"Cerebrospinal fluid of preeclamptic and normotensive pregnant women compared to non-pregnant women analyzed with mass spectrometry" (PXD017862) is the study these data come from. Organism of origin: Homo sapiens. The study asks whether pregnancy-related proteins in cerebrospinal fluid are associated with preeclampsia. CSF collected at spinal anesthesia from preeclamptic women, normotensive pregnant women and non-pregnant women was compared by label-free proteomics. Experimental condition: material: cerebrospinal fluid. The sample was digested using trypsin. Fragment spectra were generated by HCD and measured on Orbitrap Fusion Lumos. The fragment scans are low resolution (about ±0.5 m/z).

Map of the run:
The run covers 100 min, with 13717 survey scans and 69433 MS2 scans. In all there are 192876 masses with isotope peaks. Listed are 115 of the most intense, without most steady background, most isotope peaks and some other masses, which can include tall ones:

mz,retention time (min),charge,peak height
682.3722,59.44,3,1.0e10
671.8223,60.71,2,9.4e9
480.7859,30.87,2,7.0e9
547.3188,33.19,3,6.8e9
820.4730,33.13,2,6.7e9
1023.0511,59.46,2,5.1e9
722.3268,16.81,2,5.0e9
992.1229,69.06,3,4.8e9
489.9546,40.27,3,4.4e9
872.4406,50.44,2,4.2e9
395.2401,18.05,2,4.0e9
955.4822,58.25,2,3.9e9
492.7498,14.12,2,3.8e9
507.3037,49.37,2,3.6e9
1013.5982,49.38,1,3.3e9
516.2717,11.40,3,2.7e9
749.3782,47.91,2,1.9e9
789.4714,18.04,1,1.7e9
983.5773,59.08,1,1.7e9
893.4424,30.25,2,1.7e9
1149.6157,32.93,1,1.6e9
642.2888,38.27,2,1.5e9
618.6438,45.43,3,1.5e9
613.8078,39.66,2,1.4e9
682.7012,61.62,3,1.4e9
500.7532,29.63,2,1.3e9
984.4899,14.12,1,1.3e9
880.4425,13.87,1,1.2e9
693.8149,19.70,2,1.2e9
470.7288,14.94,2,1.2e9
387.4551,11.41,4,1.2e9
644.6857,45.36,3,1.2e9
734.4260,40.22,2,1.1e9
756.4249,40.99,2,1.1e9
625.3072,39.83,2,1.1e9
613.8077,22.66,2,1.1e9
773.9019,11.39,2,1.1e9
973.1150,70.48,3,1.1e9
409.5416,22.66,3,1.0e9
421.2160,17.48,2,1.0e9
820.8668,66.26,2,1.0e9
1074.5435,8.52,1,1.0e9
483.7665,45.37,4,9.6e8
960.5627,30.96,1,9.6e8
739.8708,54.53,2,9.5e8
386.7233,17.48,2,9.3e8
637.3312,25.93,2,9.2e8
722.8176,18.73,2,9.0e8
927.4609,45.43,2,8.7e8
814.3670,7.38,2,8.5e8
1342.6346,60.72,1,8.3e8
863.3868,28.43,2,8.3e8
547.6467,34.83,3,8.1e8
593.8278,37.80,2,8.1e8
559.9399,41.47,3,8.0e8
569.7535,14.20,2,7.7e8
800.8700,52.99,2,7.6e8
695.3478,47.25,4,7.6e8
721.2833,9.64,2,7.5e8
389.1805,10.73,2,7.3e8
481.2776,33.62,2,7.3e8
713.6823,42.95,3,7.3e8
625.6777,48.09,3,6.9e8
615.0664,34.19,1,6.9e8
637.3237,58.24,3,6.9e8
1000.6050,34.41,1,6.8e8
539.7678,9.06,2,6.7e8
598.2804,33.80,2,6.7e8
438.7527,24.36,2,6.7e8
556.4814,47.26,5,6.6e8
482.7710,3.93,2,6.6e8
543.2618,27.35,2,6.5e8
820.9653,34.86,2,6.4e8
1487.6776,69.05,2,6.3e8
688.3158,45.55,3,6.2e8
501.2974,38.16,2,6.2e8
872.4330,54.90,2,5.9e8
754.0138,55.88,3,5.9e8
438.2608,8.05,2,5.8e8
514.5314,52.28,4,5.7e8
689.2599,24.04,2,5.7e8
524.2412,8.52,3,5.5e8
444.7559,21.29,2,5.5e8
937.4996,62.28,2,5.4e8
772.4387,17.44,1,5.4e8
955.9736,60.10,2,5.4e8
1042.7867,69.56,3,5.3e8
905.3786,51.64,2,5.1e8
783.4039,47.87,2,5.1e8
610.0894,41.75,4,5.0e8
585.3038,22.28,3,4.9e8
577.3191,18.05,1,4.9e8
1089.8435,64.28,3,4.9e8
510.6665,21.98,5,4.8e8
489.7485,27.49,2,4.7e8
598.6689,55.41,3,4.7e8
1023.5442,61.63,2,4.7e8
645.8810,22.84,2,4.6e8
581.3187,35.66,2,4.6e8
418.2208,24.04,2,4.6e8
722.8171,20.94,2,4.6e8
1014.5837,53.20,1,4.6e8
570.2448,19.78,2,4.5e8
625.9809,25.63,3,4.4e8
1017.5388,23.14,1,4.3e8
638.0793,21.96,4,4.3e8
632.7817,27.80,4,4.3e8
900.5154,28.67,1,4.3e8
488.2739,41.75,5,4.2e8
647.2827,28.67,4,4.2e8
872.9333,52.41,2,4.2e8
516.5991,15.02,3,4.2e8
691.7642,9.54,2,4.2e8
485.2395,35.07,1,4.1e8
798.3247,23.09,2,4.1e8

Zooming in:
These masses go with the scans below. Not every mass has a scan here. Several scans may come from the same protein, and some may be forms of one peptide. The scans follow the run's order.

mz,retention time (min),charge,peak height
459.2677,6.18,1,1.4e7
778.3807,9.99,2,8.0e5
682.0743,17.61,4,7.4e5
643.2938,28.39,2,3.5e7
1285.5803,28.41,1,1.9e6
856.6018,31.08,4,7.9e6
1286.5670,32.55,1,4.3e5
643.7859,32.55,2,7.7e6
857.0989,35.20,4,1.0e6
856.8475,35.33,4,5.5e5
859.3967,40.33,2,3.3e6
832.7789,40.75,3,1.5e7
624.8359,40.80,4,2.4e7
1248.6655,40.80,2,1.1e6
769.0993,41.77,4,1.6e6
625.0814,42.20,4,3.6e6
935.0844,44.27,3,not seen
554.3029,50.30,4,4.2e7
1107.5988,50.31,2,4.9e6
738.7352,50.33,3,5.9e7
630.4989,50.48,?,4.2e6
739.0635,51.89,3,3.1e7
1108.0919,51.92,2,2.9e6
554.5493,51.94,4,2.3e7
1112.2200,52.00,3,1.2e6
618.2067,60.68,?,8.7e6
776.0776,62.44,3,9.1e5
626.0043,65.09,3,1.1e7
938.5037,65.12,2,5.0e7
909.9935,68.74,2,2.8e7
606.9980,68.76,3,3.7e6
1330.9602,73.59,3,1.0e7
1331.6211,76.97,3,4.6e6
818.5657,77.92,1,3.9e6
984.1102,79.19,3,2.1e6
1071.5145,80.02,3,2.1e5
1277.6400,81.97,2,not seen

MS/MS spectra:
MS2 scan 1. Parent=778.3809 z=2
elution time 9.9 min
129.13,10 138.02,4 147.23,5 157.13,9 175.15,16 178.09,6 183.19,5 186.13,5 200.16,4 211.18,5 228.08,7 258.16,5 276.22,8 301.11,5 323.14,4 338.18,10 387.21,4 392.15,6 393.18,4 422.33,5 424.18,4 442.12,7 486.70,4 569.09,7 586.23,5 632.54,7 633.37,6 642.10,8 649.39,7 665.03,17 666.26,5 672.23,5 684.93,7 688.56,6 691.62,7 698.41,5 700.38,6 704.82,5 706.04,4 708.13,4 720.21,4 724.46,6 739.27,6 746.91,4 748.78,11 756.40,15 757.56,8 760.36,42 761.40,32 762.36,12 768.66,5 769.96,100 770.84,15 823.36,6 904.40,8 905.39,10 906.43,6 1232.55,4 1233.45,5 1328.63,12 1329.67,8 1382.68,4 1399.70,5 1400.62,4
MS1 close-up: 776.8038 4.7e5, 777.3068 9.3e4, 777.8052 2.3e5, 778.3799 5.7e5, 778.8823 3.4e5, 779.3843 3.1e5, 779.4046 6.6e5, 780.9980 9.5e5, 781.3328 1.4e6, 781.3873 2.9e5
Assignments: 175.15: y_1, 1328.63: y_11, 665.03: y_11++, 1399.70: y_12, 700.38: y_12++, 228.08: b_2, 642.10: b_11++, 157.13: y_1-H2O, 1382.68: y_12-NH3, 211.18: b_2-NH3, 129.13: a_1, 200.16: a_2, 1329.67: y_11 isotope, 1400.62: y_12 isotope
Peptide candidates:
  RAPWCHTTNSQVR - 0.55

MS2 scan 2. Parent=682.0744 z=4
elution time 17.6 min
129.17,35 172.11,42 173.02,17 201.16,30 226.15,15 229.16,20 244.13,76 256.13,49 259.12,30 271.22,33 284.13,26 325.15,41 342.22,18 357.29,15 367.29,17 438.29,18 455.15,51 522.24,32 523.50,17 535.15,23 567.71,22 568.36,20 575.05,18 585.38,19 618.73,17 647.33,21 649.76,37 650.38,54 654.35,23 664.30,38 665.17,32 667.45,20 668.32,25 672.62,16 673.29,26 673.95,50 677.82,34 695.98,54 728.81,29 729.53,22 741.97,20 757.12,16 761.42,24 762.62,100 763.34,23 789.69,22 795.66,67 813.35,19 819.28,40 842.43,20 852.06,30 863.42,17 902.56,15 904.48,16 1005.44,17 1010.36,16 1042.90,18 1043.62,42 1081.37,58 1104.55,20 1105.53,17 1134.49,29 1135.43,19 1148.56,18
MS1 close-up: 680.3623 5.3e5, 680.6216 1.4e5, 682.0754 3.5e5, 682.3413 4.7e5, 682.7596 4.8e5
Assignments: 664.30: y_5, 761.42: y_6, 1148.56: y_10, 575.05: y_10++, 852.06: y_14++, 902.56: y_15++, 1042.90: y_18++, 695.98: y_18+++, 762.62: y_20+++, 795.66: y_21+++, 819.28: y_22+++, 172.11: b_2, 271.22: b_3, 342.22: b_4, 647.33: y_5-NH3, 325.15: b_4-NH3, 904.48: b_10-H2O, 813.35: b_23+++ or y_22-H2O+++, 677.82: prec-H2O++++
Peptide candidates:
  GNVAVTVSGHTCQHWSAQTPHTHNR - 0.99

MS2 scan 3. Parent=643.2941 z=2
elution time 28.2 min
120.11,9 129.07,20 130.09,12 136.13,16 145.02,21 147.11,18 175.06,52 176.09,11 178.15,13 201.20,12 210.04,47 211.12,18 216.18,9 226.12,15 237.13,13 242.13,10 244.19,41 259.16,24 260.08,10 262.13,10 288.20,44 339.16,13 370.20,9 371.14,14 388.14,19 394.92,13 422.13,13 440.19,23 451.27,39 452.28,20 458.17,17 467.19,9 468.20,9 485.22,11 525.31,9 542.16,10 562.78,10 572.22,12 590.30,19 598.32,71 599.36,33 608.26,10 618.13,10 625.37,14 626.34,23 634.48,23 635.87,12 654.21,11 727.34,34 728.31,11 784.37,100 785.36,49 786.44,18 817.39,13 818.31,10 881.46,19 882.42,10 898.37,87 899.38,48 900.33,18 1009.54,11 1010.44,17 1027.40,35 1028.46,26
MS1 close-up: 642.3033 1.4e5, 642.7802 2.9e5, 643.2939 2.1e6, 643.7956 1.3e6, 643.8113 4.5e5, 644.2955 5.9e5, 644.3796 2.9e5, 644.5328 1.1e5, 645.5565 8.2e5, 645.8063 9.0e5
Assignments: 175.06: y_1, 288.20: y_2, 451.27: y_3, 598.32: y_4, 727.34: y_5, 784.37: y_6, 898.37: y_7, 1027.40: y_8, 145.02: b_2, 259.16: b_3, 388.14: b_4, 1010.44: y_8-NH3, 242.13: b_3-NH3, 370.20: b_4-H2O, 371.14: b_4-NH3, 485.22: b_5-NH3, 542.16: b_6-NH3, 634.48: prec-H2O++, 120.11: imm. F, 136.13: imm. Y, 599.36: y_4 isotope, 728.31: y_5 isotope, 785.36: y_6 isotope, 899.38: y_7 isotope, 1028.46: y_8 isotope
Peptide candidates:
  SGNENGEFYLR - 0.99

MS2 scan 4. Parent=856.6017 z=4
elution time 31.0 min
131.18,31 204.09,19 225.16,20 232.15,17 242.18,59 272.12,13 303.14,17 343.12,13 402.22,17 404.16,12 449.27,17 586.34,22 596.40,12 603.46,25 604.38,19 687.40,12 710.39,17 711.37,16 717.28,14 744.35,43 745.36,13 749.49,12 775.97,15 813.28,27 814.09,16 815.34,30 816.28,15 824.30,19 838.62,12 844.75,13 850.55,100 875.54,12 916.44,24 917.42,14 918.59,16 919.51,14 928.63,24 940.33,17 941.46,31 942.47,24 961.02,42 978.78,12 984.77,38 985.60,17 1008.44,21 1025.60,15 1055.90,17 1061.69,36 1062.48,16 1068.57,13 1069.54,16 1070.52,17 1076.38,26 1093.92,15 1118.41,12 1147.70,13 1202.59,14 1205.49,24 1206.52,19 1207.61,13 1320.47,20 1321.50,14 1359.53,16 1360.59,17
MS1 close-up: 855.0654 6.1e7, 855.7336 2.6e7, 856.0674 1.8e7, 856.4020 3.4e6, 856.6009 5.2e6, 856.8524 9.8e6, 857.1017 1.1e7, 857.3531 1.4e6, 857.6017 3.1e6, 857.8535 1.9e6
Assignments: 449.27: y_3, 586.34: y_4, 687.40: y_5, 744.35: y_6, 815.34: y_7, 916.44: y_8, 1076.38: y_9, 1205.49: y_10, 603.46: y_10++, 1320.47: y_11, 717.28: y_12++, 1025.60: y_17++, 1093.92: y_18++, 961.02: y_24+++, 984.77: y_25+++, 1008.44: y_26+++, 1061.69: y_27+++, 242.18: b_2, 402.22: b_3, 225.16: b_2-NH3 or y_3++, 745.36: y_6 isotope, 816.28: y_7 isotope, 917.42: y_8 isotope, 1206.52: y_10 isotope, 1321.50: y_11 isotope
Peptide candidates:
  IQC(+57.02)AAGYEQSEHNVC(+57.02)QDIDEC(+57.02)TAGTHNC(+57.02)R - 0.99

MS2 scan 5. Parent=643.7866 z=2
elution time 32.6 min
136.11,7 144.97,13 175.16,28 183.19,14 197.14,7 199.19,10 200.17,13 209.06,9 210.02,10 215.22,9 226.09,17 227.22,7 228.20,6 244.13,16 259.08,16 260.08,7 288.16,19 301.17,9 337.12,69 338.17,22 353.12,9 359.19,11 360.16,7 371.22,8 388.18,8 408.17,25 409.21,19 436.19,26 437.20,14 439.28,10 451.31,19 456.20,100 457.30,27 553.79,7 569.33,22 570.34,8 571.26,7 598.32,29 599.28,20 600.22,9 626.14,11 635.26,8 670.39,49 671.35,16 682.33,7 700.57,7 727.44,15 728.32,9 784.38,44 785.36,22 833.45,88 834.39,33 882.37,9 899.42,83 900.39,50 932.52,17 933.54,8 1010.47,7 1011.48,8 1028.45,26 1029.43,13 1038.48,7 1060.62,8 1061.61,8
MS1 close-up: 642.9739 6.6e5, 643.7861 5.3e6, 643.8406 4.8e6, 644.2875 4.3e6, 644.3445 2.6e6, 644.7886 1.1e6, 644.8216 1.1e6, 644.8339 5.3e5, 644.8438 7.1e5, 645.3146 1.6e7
Relative to scan 3, the neutral mass is about 0.99 Da heavier. Shared peaks include scan 3's b_3, b_4, y_1, y_2, y_3, y_4, y_5 and y_6.
Assignments: 175.16: y_1, 288.16: y_2, 451.31: y_3, 598.32: y_4, 727.44: y_5, 784.38: y_6, 899.42: y_7, 1028.45: y_8, 144.97: b_2, 259.08: b_3, 388.18: b_4, 882.37: y_7-NH3, 1010.47: y_8-H2O, 1011.48: y_8-NH3, 371.22: b_4-NH3, 136.11: imm. Y, 728.32: y_5 isotope, 785.36: y_6 isotope, 900.39: y_7 isotope, 1029.43: y_8 isotope
Peptide candidates:
  SGNEN(+0.98)GEFYLR - 0.90

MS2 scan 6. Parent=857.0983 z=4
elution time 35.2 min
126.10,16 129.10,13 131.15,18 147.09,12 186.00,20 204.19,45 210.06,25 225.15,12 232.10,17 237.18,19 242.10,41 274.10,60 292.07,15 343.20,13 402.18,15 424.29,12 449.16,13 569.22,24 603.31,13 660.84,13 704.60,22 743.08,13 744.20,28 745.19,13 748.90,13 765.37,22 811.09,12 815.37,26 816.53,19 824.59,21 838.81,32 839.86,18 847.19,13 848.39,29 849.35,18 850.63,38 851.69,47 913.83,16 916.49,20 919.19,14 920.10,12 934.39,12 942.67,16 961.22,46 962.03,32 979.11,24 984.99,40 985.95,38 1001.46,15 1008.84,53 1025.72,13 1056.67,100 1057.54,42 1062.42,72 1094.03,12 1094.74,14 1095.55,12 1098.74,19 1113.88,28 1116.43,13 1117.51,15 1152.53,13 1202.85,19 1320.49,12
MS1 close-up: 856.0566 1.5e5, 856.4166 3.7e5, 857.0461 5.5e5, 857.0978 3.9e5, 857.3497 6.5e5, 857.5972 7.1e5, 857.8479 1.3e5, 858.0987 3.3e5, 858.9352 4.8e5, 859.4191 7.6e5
Assignments: 449.16: y_3, 744.20: y_6, 815.37: y_7, 916.49: y_8, 603.31: y_10++, 1320.49: y_11, 660.84: y_11++, 838.81: y_14++, 919.19: y_15++, 1025.72: y_17++, 1094.74: y_18++, 1202.85: y_20++, 961.22: y_24+++, 984.99: y_25+++, 1008.84: y_26+++, 242.10: b_2, 402.18: b_3, 569.22: y_4-NH3, 225.15: b_2-NH3 or y_3++, 745.19: y_6 isotope
Peptide candidates:
  IQC(+57.02)AAGYEQSEHN(+0.98)VC(+57.02)QDIDEC(+57.02)TAGTHNC(+57.02)R at M+1 - 0.75
  IQC(+57.02)AAGYEQ(+0.98)SEHNVC(+57.02)QDIDEC(+57.02)TAGTHNC(+57.02)R at M+1 - 0.15

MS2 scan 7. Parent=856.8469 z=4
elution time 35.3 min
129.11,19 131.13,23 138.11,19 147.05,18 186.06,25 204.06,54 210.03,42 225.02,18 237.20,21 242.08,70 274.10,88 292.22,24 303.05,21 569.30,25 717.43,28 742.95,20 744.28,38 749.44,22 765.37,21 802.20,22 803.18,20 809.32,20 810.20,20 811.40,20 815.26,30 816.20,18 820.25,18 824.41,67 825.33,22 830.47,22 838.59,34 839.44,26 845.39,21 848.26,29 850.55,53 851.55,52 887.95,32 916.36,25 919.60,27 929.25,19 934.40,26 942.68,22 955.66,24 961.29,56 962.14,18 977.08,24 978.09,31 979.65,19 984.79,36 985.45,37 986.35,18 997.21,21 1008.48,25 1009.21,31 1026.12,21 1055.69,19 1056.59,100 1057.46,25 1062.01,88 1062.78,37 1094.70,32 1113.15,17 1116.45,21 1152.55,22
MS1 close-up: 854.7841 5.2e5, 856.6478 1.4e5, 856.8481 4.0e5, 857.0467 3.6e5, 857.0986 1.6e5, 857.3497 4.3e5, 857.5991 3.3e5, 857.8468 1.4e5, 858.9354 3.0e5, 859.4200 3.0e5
Compared with scan 4, this peptide measures about 0.98 Da heavier. The peaks in common include scan 4's y_6, y_7, y_8, y_12++, y_24+++, y_25+++, y_26+++ and y_27+++.
Assignments: 744.28: y_6, 815.26: y_7, 916.36: y_8, 717.43: y_12++, 919.60: y_15++, 1026.12: y_17++, 1094.70: y_18++, 802.20: y_20+++, 887.95: y_22+++, 961.29: y_24+++, 984.79: y_25+++, 1008.48: y_26+++, 1062.01: y_27+++, 242.08: b_2, 225.02: b_2-NH3 or y_3++, 816.20: y_7 isotope
Peptide candidates:
  IQC(+57.02)AAGYEQSEHNVC(+57.02)Q(+0.98)DIDEC(+57.02)TAGTHNC(+57.02)R - 0.75
  IQC(+57.02)AAGYEQSEHN(+0.98)VC(+57.02)QDIDEC(+57.02)TAGTHNC(+57.02)R - 0.10
The site of the modification is ambiguous.

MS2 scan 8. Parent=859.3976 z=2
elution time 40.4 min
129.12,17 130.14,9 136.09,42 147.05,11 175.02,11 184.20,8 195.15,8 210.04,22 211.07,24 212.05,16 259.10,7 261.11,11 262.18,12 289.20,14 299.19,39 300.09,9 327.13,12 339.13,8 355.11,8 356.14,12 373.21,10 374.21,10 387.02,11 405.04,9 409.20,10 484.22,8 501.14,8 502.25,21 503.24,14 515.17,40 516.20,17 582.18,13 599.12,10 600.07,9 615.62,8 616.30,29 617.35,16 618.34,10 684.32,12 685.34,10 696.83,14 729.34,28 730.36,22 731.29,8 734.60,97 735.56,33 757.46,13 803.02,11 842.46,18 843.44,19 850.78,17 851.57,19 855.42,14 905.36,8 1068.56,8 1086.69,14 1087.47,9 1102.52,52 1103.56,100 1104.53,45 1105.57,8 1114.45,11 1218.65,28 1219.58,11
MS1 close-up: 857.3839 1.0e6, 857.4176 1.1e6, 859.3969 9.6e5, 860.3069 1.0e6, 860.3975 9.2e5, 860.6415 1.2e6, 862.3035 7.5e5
Assignments: 175.02: y_1, 289.20: y_2, 515.17: y_4, 616.30: y_5, 729.34: y_6, 842.46: y_7, 1102.52: y_9, 212.05: b_2, 501.14: b_4, 355.11: b_3-NH3, 599.12: b_5-NH3, 184.20: a_2, 136.09: imm. Y, 516.20: y_4 isotope
Peptide candidates:
  NPC(+57.02)Q(+0.98)DPYILTPENR - 0.55
  N(+0.98)PC(+57.02)QDPYILTPENR - 0.25
  NPC(+57.02)QDPYILTPEN(+0.98)R - 0.05
The site of the modification is ambiguous.

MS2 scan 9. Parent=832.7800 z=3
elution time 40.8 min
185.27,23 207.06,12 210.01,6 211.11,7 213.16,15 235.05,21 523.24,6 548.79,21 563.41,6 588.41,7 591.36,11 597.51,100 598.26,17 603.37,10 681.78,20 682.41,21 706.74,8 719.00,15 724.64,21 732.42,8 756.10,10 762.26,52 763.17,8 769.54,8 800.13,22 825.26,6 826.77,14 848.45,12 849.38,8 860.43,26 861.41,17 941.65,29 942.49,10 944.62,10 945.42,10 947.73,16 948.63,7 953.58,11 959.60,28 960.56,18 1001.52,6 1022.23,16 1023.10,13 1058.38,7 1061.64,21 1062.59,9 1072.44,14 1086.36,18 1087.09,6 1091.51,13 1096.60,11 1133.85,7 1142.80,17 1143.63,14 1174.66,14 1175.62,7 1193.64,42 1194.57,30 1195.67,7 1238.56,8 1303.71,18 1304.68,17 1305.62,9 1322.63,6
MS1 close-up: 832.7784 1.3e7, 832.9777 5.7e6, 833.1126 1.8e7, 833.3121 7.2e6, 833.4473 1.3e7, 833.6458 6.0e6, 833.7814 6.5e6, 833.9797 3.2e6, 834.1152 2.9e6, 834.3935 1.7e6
Assignments: 603.37: y_5, 732.42: y_6, 860.43: y_7, 959.60: y_8, 1096.60: y_9, 548.79: y_9++, 1193.64: y_10, 597.51: y_10++, 1322.63: y_11, 825.26: y_14++, 953.58: y_16++, 1022.23: y_17++, 681.78: y_17+++, 1086.36: y_19++, 724.64: y_19+++, 1142.80: y_20++, 762.26: y_20+++, 800.13: y_21+++, 213.16: b_2, 591.36: b_6, 848.45: b_8, 1061.64: b_10, 1174.66: b_11, 1303.71: b_12, 769.54: b_14++, 944.62: y_16-H2O++, 185.27: a_2, 563.41: a_6, 947.73: b_17++ or b_9, 826.77: prec-H2O+++, 849.38: b_8 isotope, 861.41: y_7 isotope, 960.56: y_8 isotope, 1062.59: b_10 isotope, 1194.57: y_10 isotope, 1304.68: b_12 isotope
Peptide candidates:
  VILGAHQEVNLEPHVQEIEVSR - 0.99

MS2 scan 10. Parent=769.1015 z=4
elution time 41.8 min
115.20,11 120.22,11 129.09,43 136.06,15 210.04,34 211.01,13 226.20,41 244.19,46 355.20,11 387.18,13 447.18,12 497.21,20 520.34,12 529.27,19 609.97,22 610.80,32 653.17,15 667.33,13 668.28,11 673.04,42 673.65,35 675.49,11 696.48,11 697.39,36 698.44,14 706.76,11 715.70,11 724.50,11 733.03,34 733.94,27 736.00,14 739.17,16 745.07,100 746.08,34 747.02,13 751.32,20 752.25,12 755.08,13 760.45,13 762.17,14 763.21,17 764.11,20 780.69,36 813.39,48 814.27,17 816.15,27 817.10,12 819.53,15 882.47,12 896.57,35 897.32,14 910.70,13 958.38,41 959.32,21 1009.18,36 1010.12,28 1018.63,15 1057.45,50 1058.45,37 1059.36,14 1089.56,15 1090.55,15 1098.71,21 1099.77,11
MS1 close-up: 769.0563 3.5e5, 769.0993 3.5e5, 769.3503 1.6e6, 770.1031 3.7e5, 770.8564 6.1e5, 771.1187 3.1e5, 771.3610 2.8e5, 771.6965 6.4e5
Assignments: 244.19: y_2, 780.69: y_14++, 896.57: y_16++, 1009.18: y_18++, 673.04: y_18+++, 520.34: b_4, 1057.45: b_8, 529.27: b_8++, 129.09: y_1-H2O, 226.20: y_2-H2O, 355.20: y_3-H2O, 387.18: b_3-H2O, 958.38: b_7 or b_16++, 120.22: imm. F, 136.06: imm. Y
Peptide candidates:
  KLYDYC(+57.02)DVPQC(+57.02)AAPSFDC(+57.02)GKPQ(+0.98)VEPK - 0.20
  KLYDYC(+57.02)DVPQ(+0.98)C(+57.02)AAPSFDC(+57.02)GKPQVEPK - 0.20
  KLYDYC(+57.02)DVPQC(+57.02)AAPSFDC(+57.02)GKPQVEPK at M+1 - 0.20

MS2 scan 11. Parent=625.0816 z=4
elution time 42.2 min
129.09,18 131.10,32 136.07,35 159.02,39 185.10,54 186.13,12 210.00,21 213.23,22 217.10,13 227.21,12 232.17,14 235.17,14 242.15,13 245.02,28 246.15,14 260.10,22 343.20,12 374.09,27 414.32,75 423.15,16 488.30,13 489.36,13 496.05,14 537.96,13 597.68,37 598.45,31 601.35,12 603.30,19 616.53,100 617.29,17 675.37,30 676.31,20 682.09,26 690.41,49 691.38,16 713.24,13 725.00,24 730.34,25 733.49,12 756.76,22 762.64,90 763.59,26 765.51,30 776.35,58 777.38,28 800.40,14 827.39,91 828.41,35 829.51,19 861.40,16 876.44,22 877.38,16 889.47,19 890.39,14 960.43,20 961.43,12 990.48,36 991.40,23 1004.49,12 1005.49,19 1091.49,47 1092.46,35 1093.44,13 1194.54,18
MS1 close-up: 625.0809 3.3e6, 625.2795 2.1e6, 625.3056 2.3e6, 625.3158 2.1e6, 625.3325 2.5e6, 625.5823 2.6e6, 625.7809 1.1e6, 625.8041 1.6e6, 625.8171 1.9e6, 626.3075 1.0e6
Against scan 9, this peptide measures about 0.98 Da heavier. The peaks in common include that scan's b_2, y_5, y_19+++, y_20+++ and y_21+++.
Assignments: 603.30: y_5, 861.40: y_7, 960.43: y_8, 1194.54: y_10, 776.35: y_13++, 725.00: y_19+++, 762.64: y_20+++, 800.40: y_21+++, 213.23: b_2, 1004.49: b_18++, 713.24: b_19+++, 343.20: y_3-H2O, 185.10: a_2, 961.43: y_8 isotope
Peptide candidates:
  VILGAHQEVNLEPHVQ(+0.98)EIEVSR - 0.85

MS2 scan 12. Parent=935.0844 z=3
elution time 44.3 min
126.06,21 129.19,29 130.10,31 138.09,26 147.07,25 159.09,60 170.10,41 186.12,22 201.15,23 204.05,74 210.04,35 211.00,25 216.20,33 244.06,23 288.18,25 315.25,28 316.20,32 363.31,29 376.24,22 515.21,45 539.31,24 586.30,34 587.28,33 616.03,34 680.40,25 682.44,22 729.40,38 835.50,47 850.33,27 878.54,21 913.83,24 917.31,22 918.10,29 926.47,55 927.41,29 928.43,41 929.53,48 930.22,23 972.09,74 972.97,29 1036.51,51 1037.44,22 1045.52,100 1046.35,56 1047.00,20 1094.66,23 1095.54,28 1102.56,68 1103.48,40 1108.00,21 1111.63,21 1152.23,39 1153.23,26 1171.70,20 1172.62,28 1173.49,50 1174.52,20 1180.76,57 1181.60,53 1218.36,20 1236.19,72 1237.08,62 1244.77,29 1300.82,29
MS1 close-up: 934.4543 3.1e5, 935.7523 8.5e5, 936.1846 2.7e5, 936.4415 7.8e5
Assignments: 147.07: y_1, 138.09: y_2++, 376.24: y_3, 539.31: y_4, 928.43: y_7, 972.09: y_16++, 1045.52: y_17++, 1152.23: y_19++, 1180.76: y_20++, 1244.77: y_21++, 316.20: b_2, 1171.70: y_20-H2O++, 288.18: a_2, 159.09: imm. W
Peptide candidates:
  WQ(+0.98)QGNVFSC(+57.02)SVMHEALHN(+0.98)HYTQK - 0.35
  WQQGN(+0.98)VFSC(+57.02)SVMHEALHN(+0.98)HYTQK - 0.20
  WQQ(+0.98)GNVFSC(+57.02)SVMHEALHN(+0.98)HYTQK - 0.20
  WQQGNVFSC(+57.02)SVMHEALHN(+0.98)HYTQK at M+1 - 0.10

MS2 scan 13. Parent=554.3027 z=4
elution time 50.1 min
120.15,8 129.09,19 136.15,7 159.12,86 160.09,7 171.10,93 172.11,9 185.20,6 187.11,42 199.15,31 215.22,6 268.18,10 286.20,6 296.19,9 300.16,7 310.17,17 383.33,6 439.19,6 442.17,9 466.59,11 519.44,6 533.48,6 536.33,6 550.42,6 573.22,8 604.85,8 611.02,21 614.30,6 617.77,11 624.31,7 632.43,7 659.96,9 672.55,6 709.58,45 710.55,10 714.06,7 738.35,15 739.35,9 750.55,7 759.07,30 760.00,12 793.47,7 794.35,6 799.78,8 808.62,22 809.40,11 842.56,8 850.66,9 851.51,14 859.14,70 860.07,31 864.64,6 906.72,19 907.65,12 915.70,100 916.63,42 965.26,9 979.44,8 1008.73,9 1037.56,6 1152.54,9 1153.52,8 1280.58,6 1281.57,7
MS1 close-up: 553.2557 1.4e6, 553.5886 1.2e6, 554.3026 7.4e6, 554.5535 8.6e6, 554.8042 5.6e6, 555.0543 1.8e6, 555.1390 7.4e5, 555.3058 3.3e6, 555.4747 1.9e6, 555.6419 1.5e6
Assignments: 310.17: y_2, 439.19: y_3, 624.31: y_5, 738.35: y_6, 851.51: y_7, 1037.56: y_8, 519.44: y_8++, 1152.54: y_9, 1280.58: y_10, 709.58: y_11++, 759.07: y_12++, 808.62: y_13++, 859.14: y_14++, 573.22: y_14+++, 915.70: y_15++, 611.02: y_15+++, 965.26: y_16++, 1008.73: y_17++, 199.15: b_2, 286.20: b_3, 129.09: y_1-H2O, 268.18: b_3-H2O, 171.10: a_2, 136.15: imm. Y, 159.12: imm. W, 739.35: y_6 isotope, 1153.52: y_9 isotope
Peptide candidates:
  VVSVLTVVHQDWLNGKEYK - 0.99

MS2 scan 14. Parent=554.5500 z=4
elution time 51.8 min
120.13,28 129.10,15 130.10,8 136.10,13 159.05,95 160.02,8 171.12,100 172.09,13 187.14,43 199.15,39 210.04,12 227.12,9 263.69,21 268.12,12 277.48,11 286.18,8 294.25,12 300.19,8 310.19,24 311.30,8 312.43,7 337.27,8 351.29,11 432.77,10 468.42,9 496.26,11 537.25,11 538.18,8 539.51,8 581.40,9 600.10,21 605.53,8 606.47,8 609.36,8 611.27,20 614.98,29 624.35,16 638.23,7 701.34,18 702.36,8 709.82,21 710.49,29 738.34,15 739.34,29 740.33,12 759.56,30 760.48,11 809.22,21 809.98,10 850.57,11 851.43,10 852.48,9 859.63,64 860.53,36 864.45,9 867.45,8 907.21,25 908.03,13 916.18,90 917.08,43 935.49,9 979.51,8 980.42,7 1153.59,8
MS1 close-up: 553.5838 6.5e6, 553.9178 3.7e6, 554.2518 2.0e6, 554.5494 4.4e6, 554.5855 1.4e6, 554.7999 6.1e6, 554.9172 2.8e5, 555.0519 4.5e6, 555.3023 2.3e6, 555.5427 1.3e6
Relative to scan 13, this peptide measures about 0.99 Da heavier. Recurring here: scan 13's b_3, y_2, y_5, y_11++, y_12++, y_14++, y_15++ and y_15+++.
Assignments: 310.19: y_2, 624.35: y_5, 739.34: y_6, 1153.59: y_9, 709.82: y_11++, 759.56: y_12++, 809.22: y_13++, 859.63: y_14++, 916.18: y_15++, 611.27: y_15+++, 199.15: b_2, 286.18: b_3, 129.10: y_1-H2O, 268.12: b_3-H2O, 581.40: b_6-H2O, 171.12: a_2, 136.10: imm. Y, 159.05: imm. W, 740.33: y_6 isotope
Peptide candidates:
  VVSVLTVVHQDWLN(+0.98)GKEYK - 0.90
  VVSVLTVVHQ(+0.98)DWLNGKEYK - 0.05
The site of the modification is ambiguous.

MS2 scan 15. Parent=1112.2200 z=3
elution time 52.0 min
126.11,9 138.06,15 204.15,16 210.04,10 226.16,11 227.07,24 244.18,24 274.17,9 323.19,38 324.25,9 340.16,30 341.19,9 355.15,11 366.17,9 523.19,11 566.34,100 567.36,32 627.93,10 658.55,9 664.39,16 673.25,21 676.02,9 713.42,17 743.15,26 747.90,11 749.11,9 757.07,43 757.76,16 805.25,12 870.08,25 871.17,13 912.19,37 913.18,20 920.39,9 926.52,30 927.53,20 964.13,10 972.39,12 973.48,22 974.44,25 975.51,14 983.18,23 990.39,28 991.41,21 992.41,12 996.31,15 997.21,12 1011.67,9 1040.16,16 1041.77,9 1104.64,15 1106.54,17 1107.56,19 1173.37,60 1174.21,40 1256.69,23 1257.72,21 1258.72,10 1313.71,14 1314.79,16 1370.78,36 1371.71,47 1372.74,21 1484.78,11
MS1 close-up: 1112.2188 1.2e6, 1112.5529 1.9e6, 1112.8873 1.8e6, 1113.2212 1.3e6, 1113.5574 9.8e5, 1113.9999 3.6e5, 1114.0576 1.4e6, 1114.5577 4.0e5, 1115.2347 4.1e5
Assignments: 244.18: y_2, 566.34: y_5, 713.42: y_6, 1256.69: y_11, 1313.71: y_12, 1370.78: y_13, 912.19: y_17++, 996.31: y_19++, 1173.37: y_22++, 1371.71: y_25++, 990.39: b_8, 673.25: b_11++, 757.07: b_13++, 805.25: b_14++, 870.08: b_15++, 926.52: b_16++, 983.18: b_17++, 1011.67: b_18++, 1040.16: b_19++, 226.16: y_2-H2O, 972.39: b_8-H2O, 1106.54: prec-H2O+++, 567.36: y_5 isotope, 991.41: b_8 isotope, 1257.72: y_11 isotope
Peptide candidates:
  SC(+57.02)DKTHTC(+57.02)PPC(+57.02)PAPELLGGPSVFLFPPKPK - 0.90

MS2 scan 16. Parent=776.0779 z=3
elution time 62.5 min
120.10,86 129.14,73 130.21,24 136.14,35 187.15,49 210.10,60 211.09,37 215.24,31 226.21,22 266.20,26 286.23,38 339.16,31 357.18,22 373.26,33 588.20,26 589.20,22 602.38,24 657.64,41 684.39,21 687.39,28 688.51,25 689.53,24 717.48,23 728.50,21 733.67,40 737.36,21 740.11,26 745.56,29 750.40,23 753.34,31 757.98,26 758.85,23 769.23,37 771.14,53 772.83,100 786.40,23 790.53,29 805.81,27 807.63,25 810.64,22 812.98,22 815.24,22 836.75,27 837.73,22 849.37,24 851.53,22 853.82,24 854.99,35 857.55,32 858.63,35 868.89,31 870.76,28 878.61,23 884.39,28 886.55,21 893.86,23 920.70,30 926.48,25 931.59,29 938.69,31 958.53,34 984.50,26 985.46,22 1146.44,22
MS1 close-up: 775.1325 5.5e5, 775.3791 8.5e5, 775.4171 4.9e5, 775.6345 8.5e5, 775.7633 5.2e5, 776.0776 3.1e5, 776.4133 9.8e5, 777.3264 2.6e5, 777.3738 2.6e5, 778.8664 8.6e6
Assignments: 373.26: y_3, 687.39: y_6, 786.40: y_7, 857.55: y_8, 958.53: y_9, 215.24: b_2, 286.23: b_3, 357.18: b_4, 771.14: b_15++, 920.70: b_18++, 187.15: a_2, 136.14: imm. Y
Peptide candidates:
  TIAALLSPYSYSTTAVVTNPKE - 0.90

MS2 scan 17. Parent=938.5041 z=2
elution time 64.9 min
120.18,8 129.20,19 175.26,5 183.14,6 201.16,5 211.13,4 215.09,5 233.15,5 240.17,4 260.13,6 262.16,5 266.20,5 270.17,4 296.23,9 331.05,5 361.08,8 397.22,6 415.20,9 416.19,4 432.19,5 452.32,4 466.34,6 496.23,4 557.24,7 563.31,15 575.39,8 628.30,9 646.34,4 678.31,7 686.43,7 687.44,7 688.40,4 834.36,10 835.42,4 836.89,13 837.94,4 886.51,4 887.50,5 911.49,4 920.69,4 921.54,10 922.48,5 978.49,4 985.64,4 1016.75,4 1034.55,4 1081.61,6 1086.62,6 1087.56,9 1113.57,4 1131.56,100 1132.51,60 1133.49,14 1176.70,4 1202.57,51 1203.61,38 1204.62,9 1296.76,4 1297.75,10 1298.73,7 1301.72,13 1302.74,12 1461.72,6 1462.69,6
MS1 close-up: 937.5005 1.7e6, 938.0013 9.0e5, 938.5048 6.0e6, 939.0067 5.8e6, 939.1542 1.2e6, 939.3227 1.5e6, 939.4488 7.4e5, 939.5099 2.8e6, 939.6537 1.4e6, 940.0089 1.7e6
Assignments: 416.19: y_3, 563.31: y_4, 678.31: y_5, 834.36: y_7, 921.54: y_8, 1034.55: y_9, 1131.56: y_10, 1202.57: y_11, 1301.72: y_12, 1461.72: y_13, 201.16: b_2, 415.20: b_4, 575.39: b_5, 270.17: y_2-H2O, 1113.57: y_10-H2O, 183.14: b_2-H2O, 296.23: b_3-H2O, 397.22: b_4-H2O, 557.24: b_5-H2O, 1081.61: b_11-H2O, 646.34: a_6, 120.18: imm. F, 835.42: y_7 isotope, 922.48: y_8 isotope, 1132.51: y_10 isotope, 1203.61: y_11 isotope, 1302.74: y_12 isotope, 1462.69: y_13 isotope
Peptide candidates:
  VTLTC(+57.02)VAPLSGVDFQLR - 0.99

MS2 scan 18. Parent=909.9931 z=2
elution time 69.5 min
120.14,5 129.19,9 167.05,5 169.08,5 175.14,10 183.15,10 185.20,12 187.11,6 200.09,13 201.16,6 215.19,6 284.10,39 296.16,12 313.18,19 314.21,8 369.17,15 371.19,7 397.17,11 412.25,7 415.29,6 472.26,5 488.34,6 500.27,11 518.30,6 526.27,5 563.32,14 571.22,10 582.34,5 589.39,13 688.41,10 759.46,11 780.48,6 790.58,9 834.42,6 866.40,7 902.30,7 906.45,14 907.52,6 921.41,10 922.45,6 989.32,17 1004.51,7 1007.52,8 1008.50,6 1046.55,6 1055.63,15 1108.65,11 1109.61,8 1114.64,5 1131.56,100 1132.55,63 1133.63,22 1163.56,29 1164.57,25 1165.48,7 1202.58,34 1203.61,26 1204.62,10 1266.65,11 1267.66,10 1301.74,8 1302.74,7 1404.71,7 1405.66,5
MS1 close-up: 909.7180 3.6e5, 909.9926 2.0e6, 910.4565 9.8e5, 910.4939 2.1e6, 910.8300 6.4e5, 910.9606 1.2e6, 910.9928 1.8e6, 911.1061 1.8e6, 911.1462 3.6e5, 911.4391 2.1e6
Relative to scan 17, this peptide measures about 57.02 Da lighter. The peaks in common include that scan's b_4, y_4, y_7, y_8, y_10, y_11 and y_12. Shifted by that mass: that scan's b_5 to 518.30, y_13 to 1404.71.
Assignments: 175.14: y_1, 563.32: y_4, 834.42: y_7, 921.41: y_8, 1131.56: y_10, 1202.58: y_11, 1301.74: y_12, 1404.71: y_13, 415.29: b_4, 518.30: b_5, 688.41: b_7, 759.46: y_6-H2O, 1114.64: y_10-NH3, 183.15: b_2-H2O, 296.16: b_3-H2O, 397.17: b_4-H2O, 500.27: b_5-H2O, 589.39: a_6, 120.14: imm. F, 922.45: y_8 isotope, 1132.55: y_10 isotope, 1203.61: y_11 isotope, 1302.74: y_12 isotope, 1405.66: y_13 isotope
Peptide candidates:
  VTLTCVAPLSGVDFQLR - 0.99

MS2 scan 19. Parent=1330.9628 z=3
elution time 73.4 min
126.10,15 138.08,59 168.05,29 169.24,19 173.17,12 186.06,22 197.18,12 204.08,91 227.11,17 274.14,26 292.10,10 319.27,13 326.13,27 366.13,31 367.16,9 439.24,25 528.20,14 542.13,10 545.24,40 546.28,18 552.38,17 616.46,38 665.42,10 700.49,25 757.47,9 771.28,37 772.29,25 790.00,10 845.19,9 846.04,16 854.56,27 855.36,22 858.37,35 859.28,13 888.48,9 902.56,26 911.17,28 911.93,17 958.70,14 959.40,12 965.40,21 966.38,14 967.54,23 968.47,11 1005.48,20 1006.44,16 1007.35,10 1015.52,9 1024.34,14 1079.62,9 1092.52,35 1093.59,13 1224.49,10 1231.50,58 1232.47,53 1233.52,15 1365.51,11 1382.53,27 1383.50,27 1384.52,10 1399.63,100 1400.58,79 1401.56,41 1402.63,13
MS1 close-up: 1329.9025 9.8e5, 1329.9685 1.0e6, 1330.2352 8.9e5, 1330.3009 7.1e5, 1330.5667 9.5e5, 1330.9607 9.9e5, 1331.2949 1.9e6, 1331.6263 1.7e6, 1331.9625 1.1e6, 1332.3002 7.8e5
Assignments: 319.27: y_3, 545.24: y_5, 771.28: y_7, 858.37: y_8, 1005.48: y_9, 1231.50: y_11, 616.46: y_11++, 1399.63: y_13, 700.49: y_13++, 126.10: b_2++, 366.13: b_3, 965.40: b_8, 1224.49: b_11, 1382.53: b_13, 790.00: b_15++, 854.56: b_16++, 911.17: b_17++, 967.54: b_18++, 528.20: y_5-NH3, 1365.51: b_13-NH3, 1024.34: b_19++ or a_9, 367.16: b_3 isotope, 546.28: y_5 isotope, 859.28: y_8 isotope, 966.38: b_8 isotope, 1006.44: y_9 isotope, 1232.47: y_11 isotope, 1383.50: b_13 isotope, 1400.58: y_13 isotope
Peptide candidates:
  LHDNQNGWSGDSAPVELILSDETLPAPEFSPEPESGR - 0.90

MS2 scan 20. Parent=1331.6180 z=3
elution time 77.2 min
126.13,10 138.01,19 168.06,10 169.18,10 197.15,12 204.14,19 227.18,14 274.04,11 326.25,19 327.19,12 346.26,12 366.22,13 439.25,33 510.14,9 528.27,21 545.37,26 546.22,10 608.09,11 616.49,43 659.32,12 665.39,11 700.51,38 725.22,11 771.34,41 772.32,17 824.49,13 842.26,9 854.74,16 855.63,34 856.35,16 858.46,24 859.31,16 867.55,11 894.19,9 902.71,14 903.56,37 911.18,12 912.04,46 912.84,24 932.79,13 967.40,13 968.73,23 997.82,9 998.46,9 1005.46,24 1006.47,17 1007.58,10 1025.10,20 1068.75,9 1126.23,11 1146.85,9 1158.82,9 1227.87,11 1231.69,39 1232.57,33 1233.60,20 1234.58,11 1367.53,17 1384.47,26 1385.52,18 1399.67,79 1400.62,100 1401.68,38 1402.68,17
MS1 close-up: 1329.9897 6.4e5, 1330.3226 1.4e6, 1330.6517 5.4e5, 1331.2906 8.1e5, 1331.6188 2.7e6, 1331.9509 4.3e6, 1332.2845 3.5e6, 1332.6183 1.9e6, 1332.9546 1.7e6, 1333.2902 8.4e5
Assignments: 545.37: y_5, 771.34: y_7, 858.46: y_8, 1005.46: y_9, 1231.69: y_11, 616.49: y_11++, 1399.67: y_13, 700.51: y_13++, 126.13: b_2++, 366.22: b_3, 967.40: b_8, 855.63: b_16++, 912.04: b_17++, 968.73: b_18++, 1025.10: b_19++, 1068.75: b_20++, 1126.23: b_21++, 1367.53: b_13-NH3, 1384.47: b_13 or y_26++, 546.22: y_5 isotope, 772.32: y_7 isotope, 859.31: y_8 isotope, 1006.47: y_9 isotope, 1232.57: y_11 isotope
Peptide candidates:
  LHDNQ(+0.98)N(+0.98)GWSGDSAPVELILSDETLPAPEFSPEPESGR - 0.40
  LHDN(+0.98)QN(+0.98)GWSGDSAPVELILSDETLPAPEFSPEPESGR - 0.35
  LHDN(+0.98)Q(+0.98)NGWSGDSAPVELILSDETLPAPEFSPEPESGR - 0.05
The site of the modification is ambiguous.

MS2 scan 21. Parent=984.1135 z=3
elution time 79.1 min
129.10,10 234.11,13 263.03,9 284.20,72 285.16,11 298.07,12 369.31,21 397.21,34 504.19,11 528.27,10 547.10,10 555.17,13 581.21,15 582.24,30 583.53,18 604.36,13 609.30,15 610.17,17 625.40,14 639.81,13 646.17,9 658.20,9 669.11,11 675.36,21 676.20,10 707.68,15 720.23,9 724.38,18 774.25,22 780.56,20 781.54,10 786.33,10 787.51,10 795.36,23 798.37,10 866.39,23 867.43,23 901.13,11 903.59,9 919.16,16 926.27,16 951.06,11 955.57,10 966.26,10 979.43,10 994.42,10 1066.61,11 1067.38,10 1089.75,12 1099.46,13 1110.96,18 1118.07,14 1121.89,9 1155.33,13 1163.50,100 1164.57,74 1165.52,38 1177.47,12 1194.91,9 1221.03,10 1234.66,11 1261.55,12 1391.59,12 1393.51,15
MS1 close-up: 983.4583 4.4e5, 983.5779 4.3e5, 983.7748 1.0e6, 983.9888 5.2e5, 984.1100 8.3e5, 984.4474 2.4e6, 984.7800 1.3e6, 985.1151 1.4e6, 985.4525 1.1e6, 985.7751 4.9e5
Assignments: 675.36: y_11++, 919.16: y_16++, 610.17: b_17+++, 994.42: b_18++, 1194.91: b_22++, 1261.55: y_10-NH3
Peptide candidates:
  C(+57.02)PPPPRTLPPGAC(+57.02)QAARC(+57.02)QADSEC(+57.02)PR at M+1 - 0.45

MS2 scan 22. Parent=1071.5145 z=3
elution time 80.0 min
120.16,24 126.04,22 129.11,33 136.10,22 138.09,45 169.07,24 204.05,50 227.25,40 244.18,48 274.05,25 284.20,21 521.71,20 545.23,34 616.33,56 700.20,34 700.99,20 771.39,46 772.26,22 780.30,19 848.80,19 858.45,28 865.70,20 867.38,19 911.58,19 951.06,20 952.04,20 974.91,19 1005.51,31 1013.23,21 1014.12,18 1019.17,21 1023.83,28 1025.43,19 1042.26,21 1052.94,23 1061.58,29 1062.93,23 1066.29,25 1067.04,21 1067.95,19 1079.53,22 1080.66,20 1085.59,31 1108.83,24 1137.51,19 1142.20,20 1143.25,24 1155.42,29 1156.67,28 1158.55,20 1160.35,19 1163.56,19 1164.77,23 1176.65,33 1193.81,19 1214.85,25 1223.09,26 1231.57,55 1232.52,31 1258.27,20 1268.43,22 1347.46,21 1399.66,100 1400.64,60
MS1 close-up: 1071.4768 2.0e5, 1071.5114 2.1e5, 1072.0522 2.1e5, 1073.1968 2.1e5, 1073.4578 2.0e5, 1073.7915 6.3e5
Against scan 19, the neutral mass is about 778.34 Da lighter. Recurring here: that scan's y_5, y_7, y_8, y_9, y_11, y_11++ and y_13.
Assignments: 545.23: y_5, 771.39: y_7, 858.45: y_8, 1005.51: y_9, 1231.57: y_11, 616.33: y_11++, 1399.66: y_13, 274.05: b_2, 1137.51: b_11-H2O, 120.16: imm. F, 772.26: y_7 isotope, 1232.52: y_11 isotope, 1400.64: y_13 isotope
Peptide candidates:
  WSGDSAPVELILSDETLPAPEFSPEPESGR - 0.90

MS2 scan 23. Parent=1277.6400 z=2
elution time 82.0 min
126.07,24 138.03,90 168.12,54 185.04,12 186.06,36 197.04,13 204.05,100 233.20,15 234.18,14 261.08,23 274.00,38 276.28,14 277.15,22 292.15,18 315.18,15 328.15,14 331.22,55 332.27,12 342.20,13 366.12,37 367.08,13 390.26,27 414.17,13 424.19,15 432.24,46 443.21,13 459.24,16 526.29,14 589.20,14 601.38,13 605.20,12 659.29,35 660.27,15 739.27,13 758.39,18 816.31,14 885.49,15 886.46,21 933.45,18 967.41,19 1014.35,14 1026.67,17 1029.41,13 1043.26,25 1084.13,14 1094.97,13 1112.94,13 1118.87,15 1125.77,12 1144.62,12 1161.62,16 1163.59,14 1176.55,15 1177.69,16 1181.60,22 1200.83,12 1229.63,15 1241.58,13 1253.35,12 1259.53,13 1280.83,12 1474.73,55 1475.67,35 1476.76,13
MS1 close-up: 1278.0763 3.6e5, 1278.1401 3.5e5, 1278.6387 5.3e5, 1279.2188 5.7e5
Assignments: 331.22: y_3, 432.24: y_4, 659.29: y_6, 758.39: y_7, 886.46: y_8, 1161.62: y_10, 1474.73: y_13, 261.08: b_2, 390.26: b_3, 967.41: b_8, 1177.69: b_10, 414.17: y_4-H2O, 1144.62: y_10-NH3, 233.20: a_2, 660.27: y_6 isotope, 1475.67: y_13 isotope
Peptide candidates:
  LFEFSLDDLPSEFQQVNITPSK - 0.99

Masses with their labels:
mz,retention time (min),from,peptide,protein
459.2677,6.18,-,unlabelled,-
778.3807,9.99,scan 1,RAPWCHTTNSQVR (uncertain),"PLG, if the peptide is right"
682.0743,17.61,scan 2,GNVAVTVSGHTCQHWSAQTPHTHNR,PLG
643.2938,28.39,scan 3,SGNENGEFYLR,EFEMP1
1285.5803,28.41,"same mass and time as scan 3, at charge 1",SGNENGEFYLR,EFEMP1
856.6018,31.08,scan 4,IQC(+57.02)AAGYEQSEHNVC(+57.02)QDIDEC(+57.02)TAGTHNC(+57.02)R,EFEMP1
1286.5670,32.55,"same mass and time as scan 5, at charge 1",SGNEN(+0.98)GEFYLR,EFEMP1
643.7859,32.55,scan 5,SGNEN(+0.98)GEFYLR,EFEMP1
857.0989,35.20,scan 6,IQC(+57.02)AAGYEQSEHN(+0.98)VC(+57.02)QDIDEC(+57.02)TAGTHNC(+57.02)R at M+1 (uncertain),EFEMP1
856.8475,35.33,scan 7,IQC(+57.02)AAGYEQSEHNVC(+57.02)Q(+0.98)DIDEC(+57.02)TAGTHNC(+57.02)R (site uncertain),EFEMP1
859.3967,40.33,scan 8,NPC(+57.02)Q(+0.98)DPYILTPENR (site uncertain),EFEMP1
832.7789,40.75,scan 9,VILGAHQEVNLEPHVQEIEVSR,PLG
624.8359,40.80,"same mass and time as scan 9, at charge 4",VILGAHQEVNLEPHVQEIEVSR,PLG
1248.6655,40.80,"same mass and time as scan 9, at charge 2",VILGAHQEVNLEPHVQEIEVSR,PLG
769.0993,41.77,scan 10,KLYDYC(+57.02)DVPQC(+57.02)AAPSFDC(+57.02)GKPQ(+0.98)VEPK (only a guess),"PLG, if the peptide is right"
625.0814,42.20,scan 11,VILGAHQEVNLEPHVQ(+0.98)EIEVSR,PLG
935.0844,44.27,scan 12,WQ(+0.98)QGNVFSC(+57.02)SVMHEALHN(+0.98)HYTQK (modification uncertain),Immunoglobulin gamma-1 heavy chain (P0DOX5) (or a close relative)
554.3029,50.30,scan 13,VVSVLTVVHQDWLNGKEYK,IGHG2
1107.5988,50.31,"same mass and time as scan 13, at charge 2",VVSVLTVVHQDWLNGKEYK,IGHG2
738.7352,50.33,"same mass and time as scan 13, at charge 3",VVSVLTVVHQDWLNGKEYK,IGHG2
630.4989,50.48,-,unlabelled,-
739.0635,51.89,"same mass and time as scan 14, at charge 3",VVSVLTVVHQDWLN(+0.98)GKEYK (site uncertain),IGHG2
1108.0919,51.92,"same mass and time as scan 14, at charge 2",VVSVLTVVHQDWLN(+0.98)GKEYK (site uncertain),IGHG2
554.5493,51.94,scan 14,VVSVLTVVHQDWLN(+0.98)GKEYK (site uncertain),IGHG2
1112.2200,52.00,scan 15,SC(+57.02)DKTHTC(+57.02)PPC(+57.02)PAPELLGGPSVFLFPPKPK,Immunoglobulin gamma-1 heavy chain (P0DOX5) (or a close relative)
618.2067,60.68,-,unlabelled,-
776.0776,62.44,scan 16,TIAALLSPYSYSTTAVVTNPKE,TTR
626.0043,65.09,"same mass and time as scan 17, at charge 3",VTLTC(+57.02)VAPLSGVDFQLR,A1BG
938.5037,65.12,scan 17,VTLTC(+57.02)VAPLSGVDFQLR,A1BG
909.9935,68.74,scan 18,VTLTCVAPLSGVDFQLR,A1BG
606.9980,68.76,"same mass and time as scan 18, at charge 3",VTLTCVAPLSGVDFQLR,A1BG
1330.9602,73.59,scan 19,LHDNQNGWSGDSAPVELILSDETLPAPEFSPEPESGR,A1BG
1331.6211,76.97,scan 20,LHDNQ(+0.98)N(+0.98)GWSGDSAPVELILSDETLPAPEFSPEPESGR (site uncertain),A1BG
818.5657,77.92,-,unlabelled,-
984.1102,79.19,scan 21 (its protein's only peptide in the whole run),C(+57.02)PPPPRTLPPGAC(+57.02)QAARC(+57.02)QADSEC(+57.02)PR at M+1 (only a guess),"WFDC1, if the peptide is right (rests on one peptide)"
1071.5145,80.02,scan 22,WSGDSAPVELILSDETLPAPEFSPEPESGR,A1BG
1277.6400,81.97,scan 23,LFEFSLDDLPSEFQQVNITPSK,ADAM22

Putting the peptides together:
- Scans 2, 9 and 11: 2 peptides of Plasminogen (PLG, P00747). These scans cover residues 285-309 and 635-656 of its 810 residues. Scans 1 and 10 may belong here too.
- Scans 3, 4, 5, 6, 7 and 8: 3 peptides of EGF-containing fibulin-like extracellular matrix protein 1 (EFEMP1, Q12805). These scans cover residues 157-185, 363-376 and 430-440 of its 493 residues.
- Scans 12 and 15: 2 peptides of Immunoglobulin gamma-1 heavy chain (P0DOX5). These scans cover residues 221-250 and 419-441 of its 449 residues. Each could also come from a close relative.
- Scans 17, 18, 19, 20 and 22: 3 peptides of Alpha-1B-glycoprotein (A1BG, P04217). These scans cover residues 228-244 and 283-319 of its 495 residues.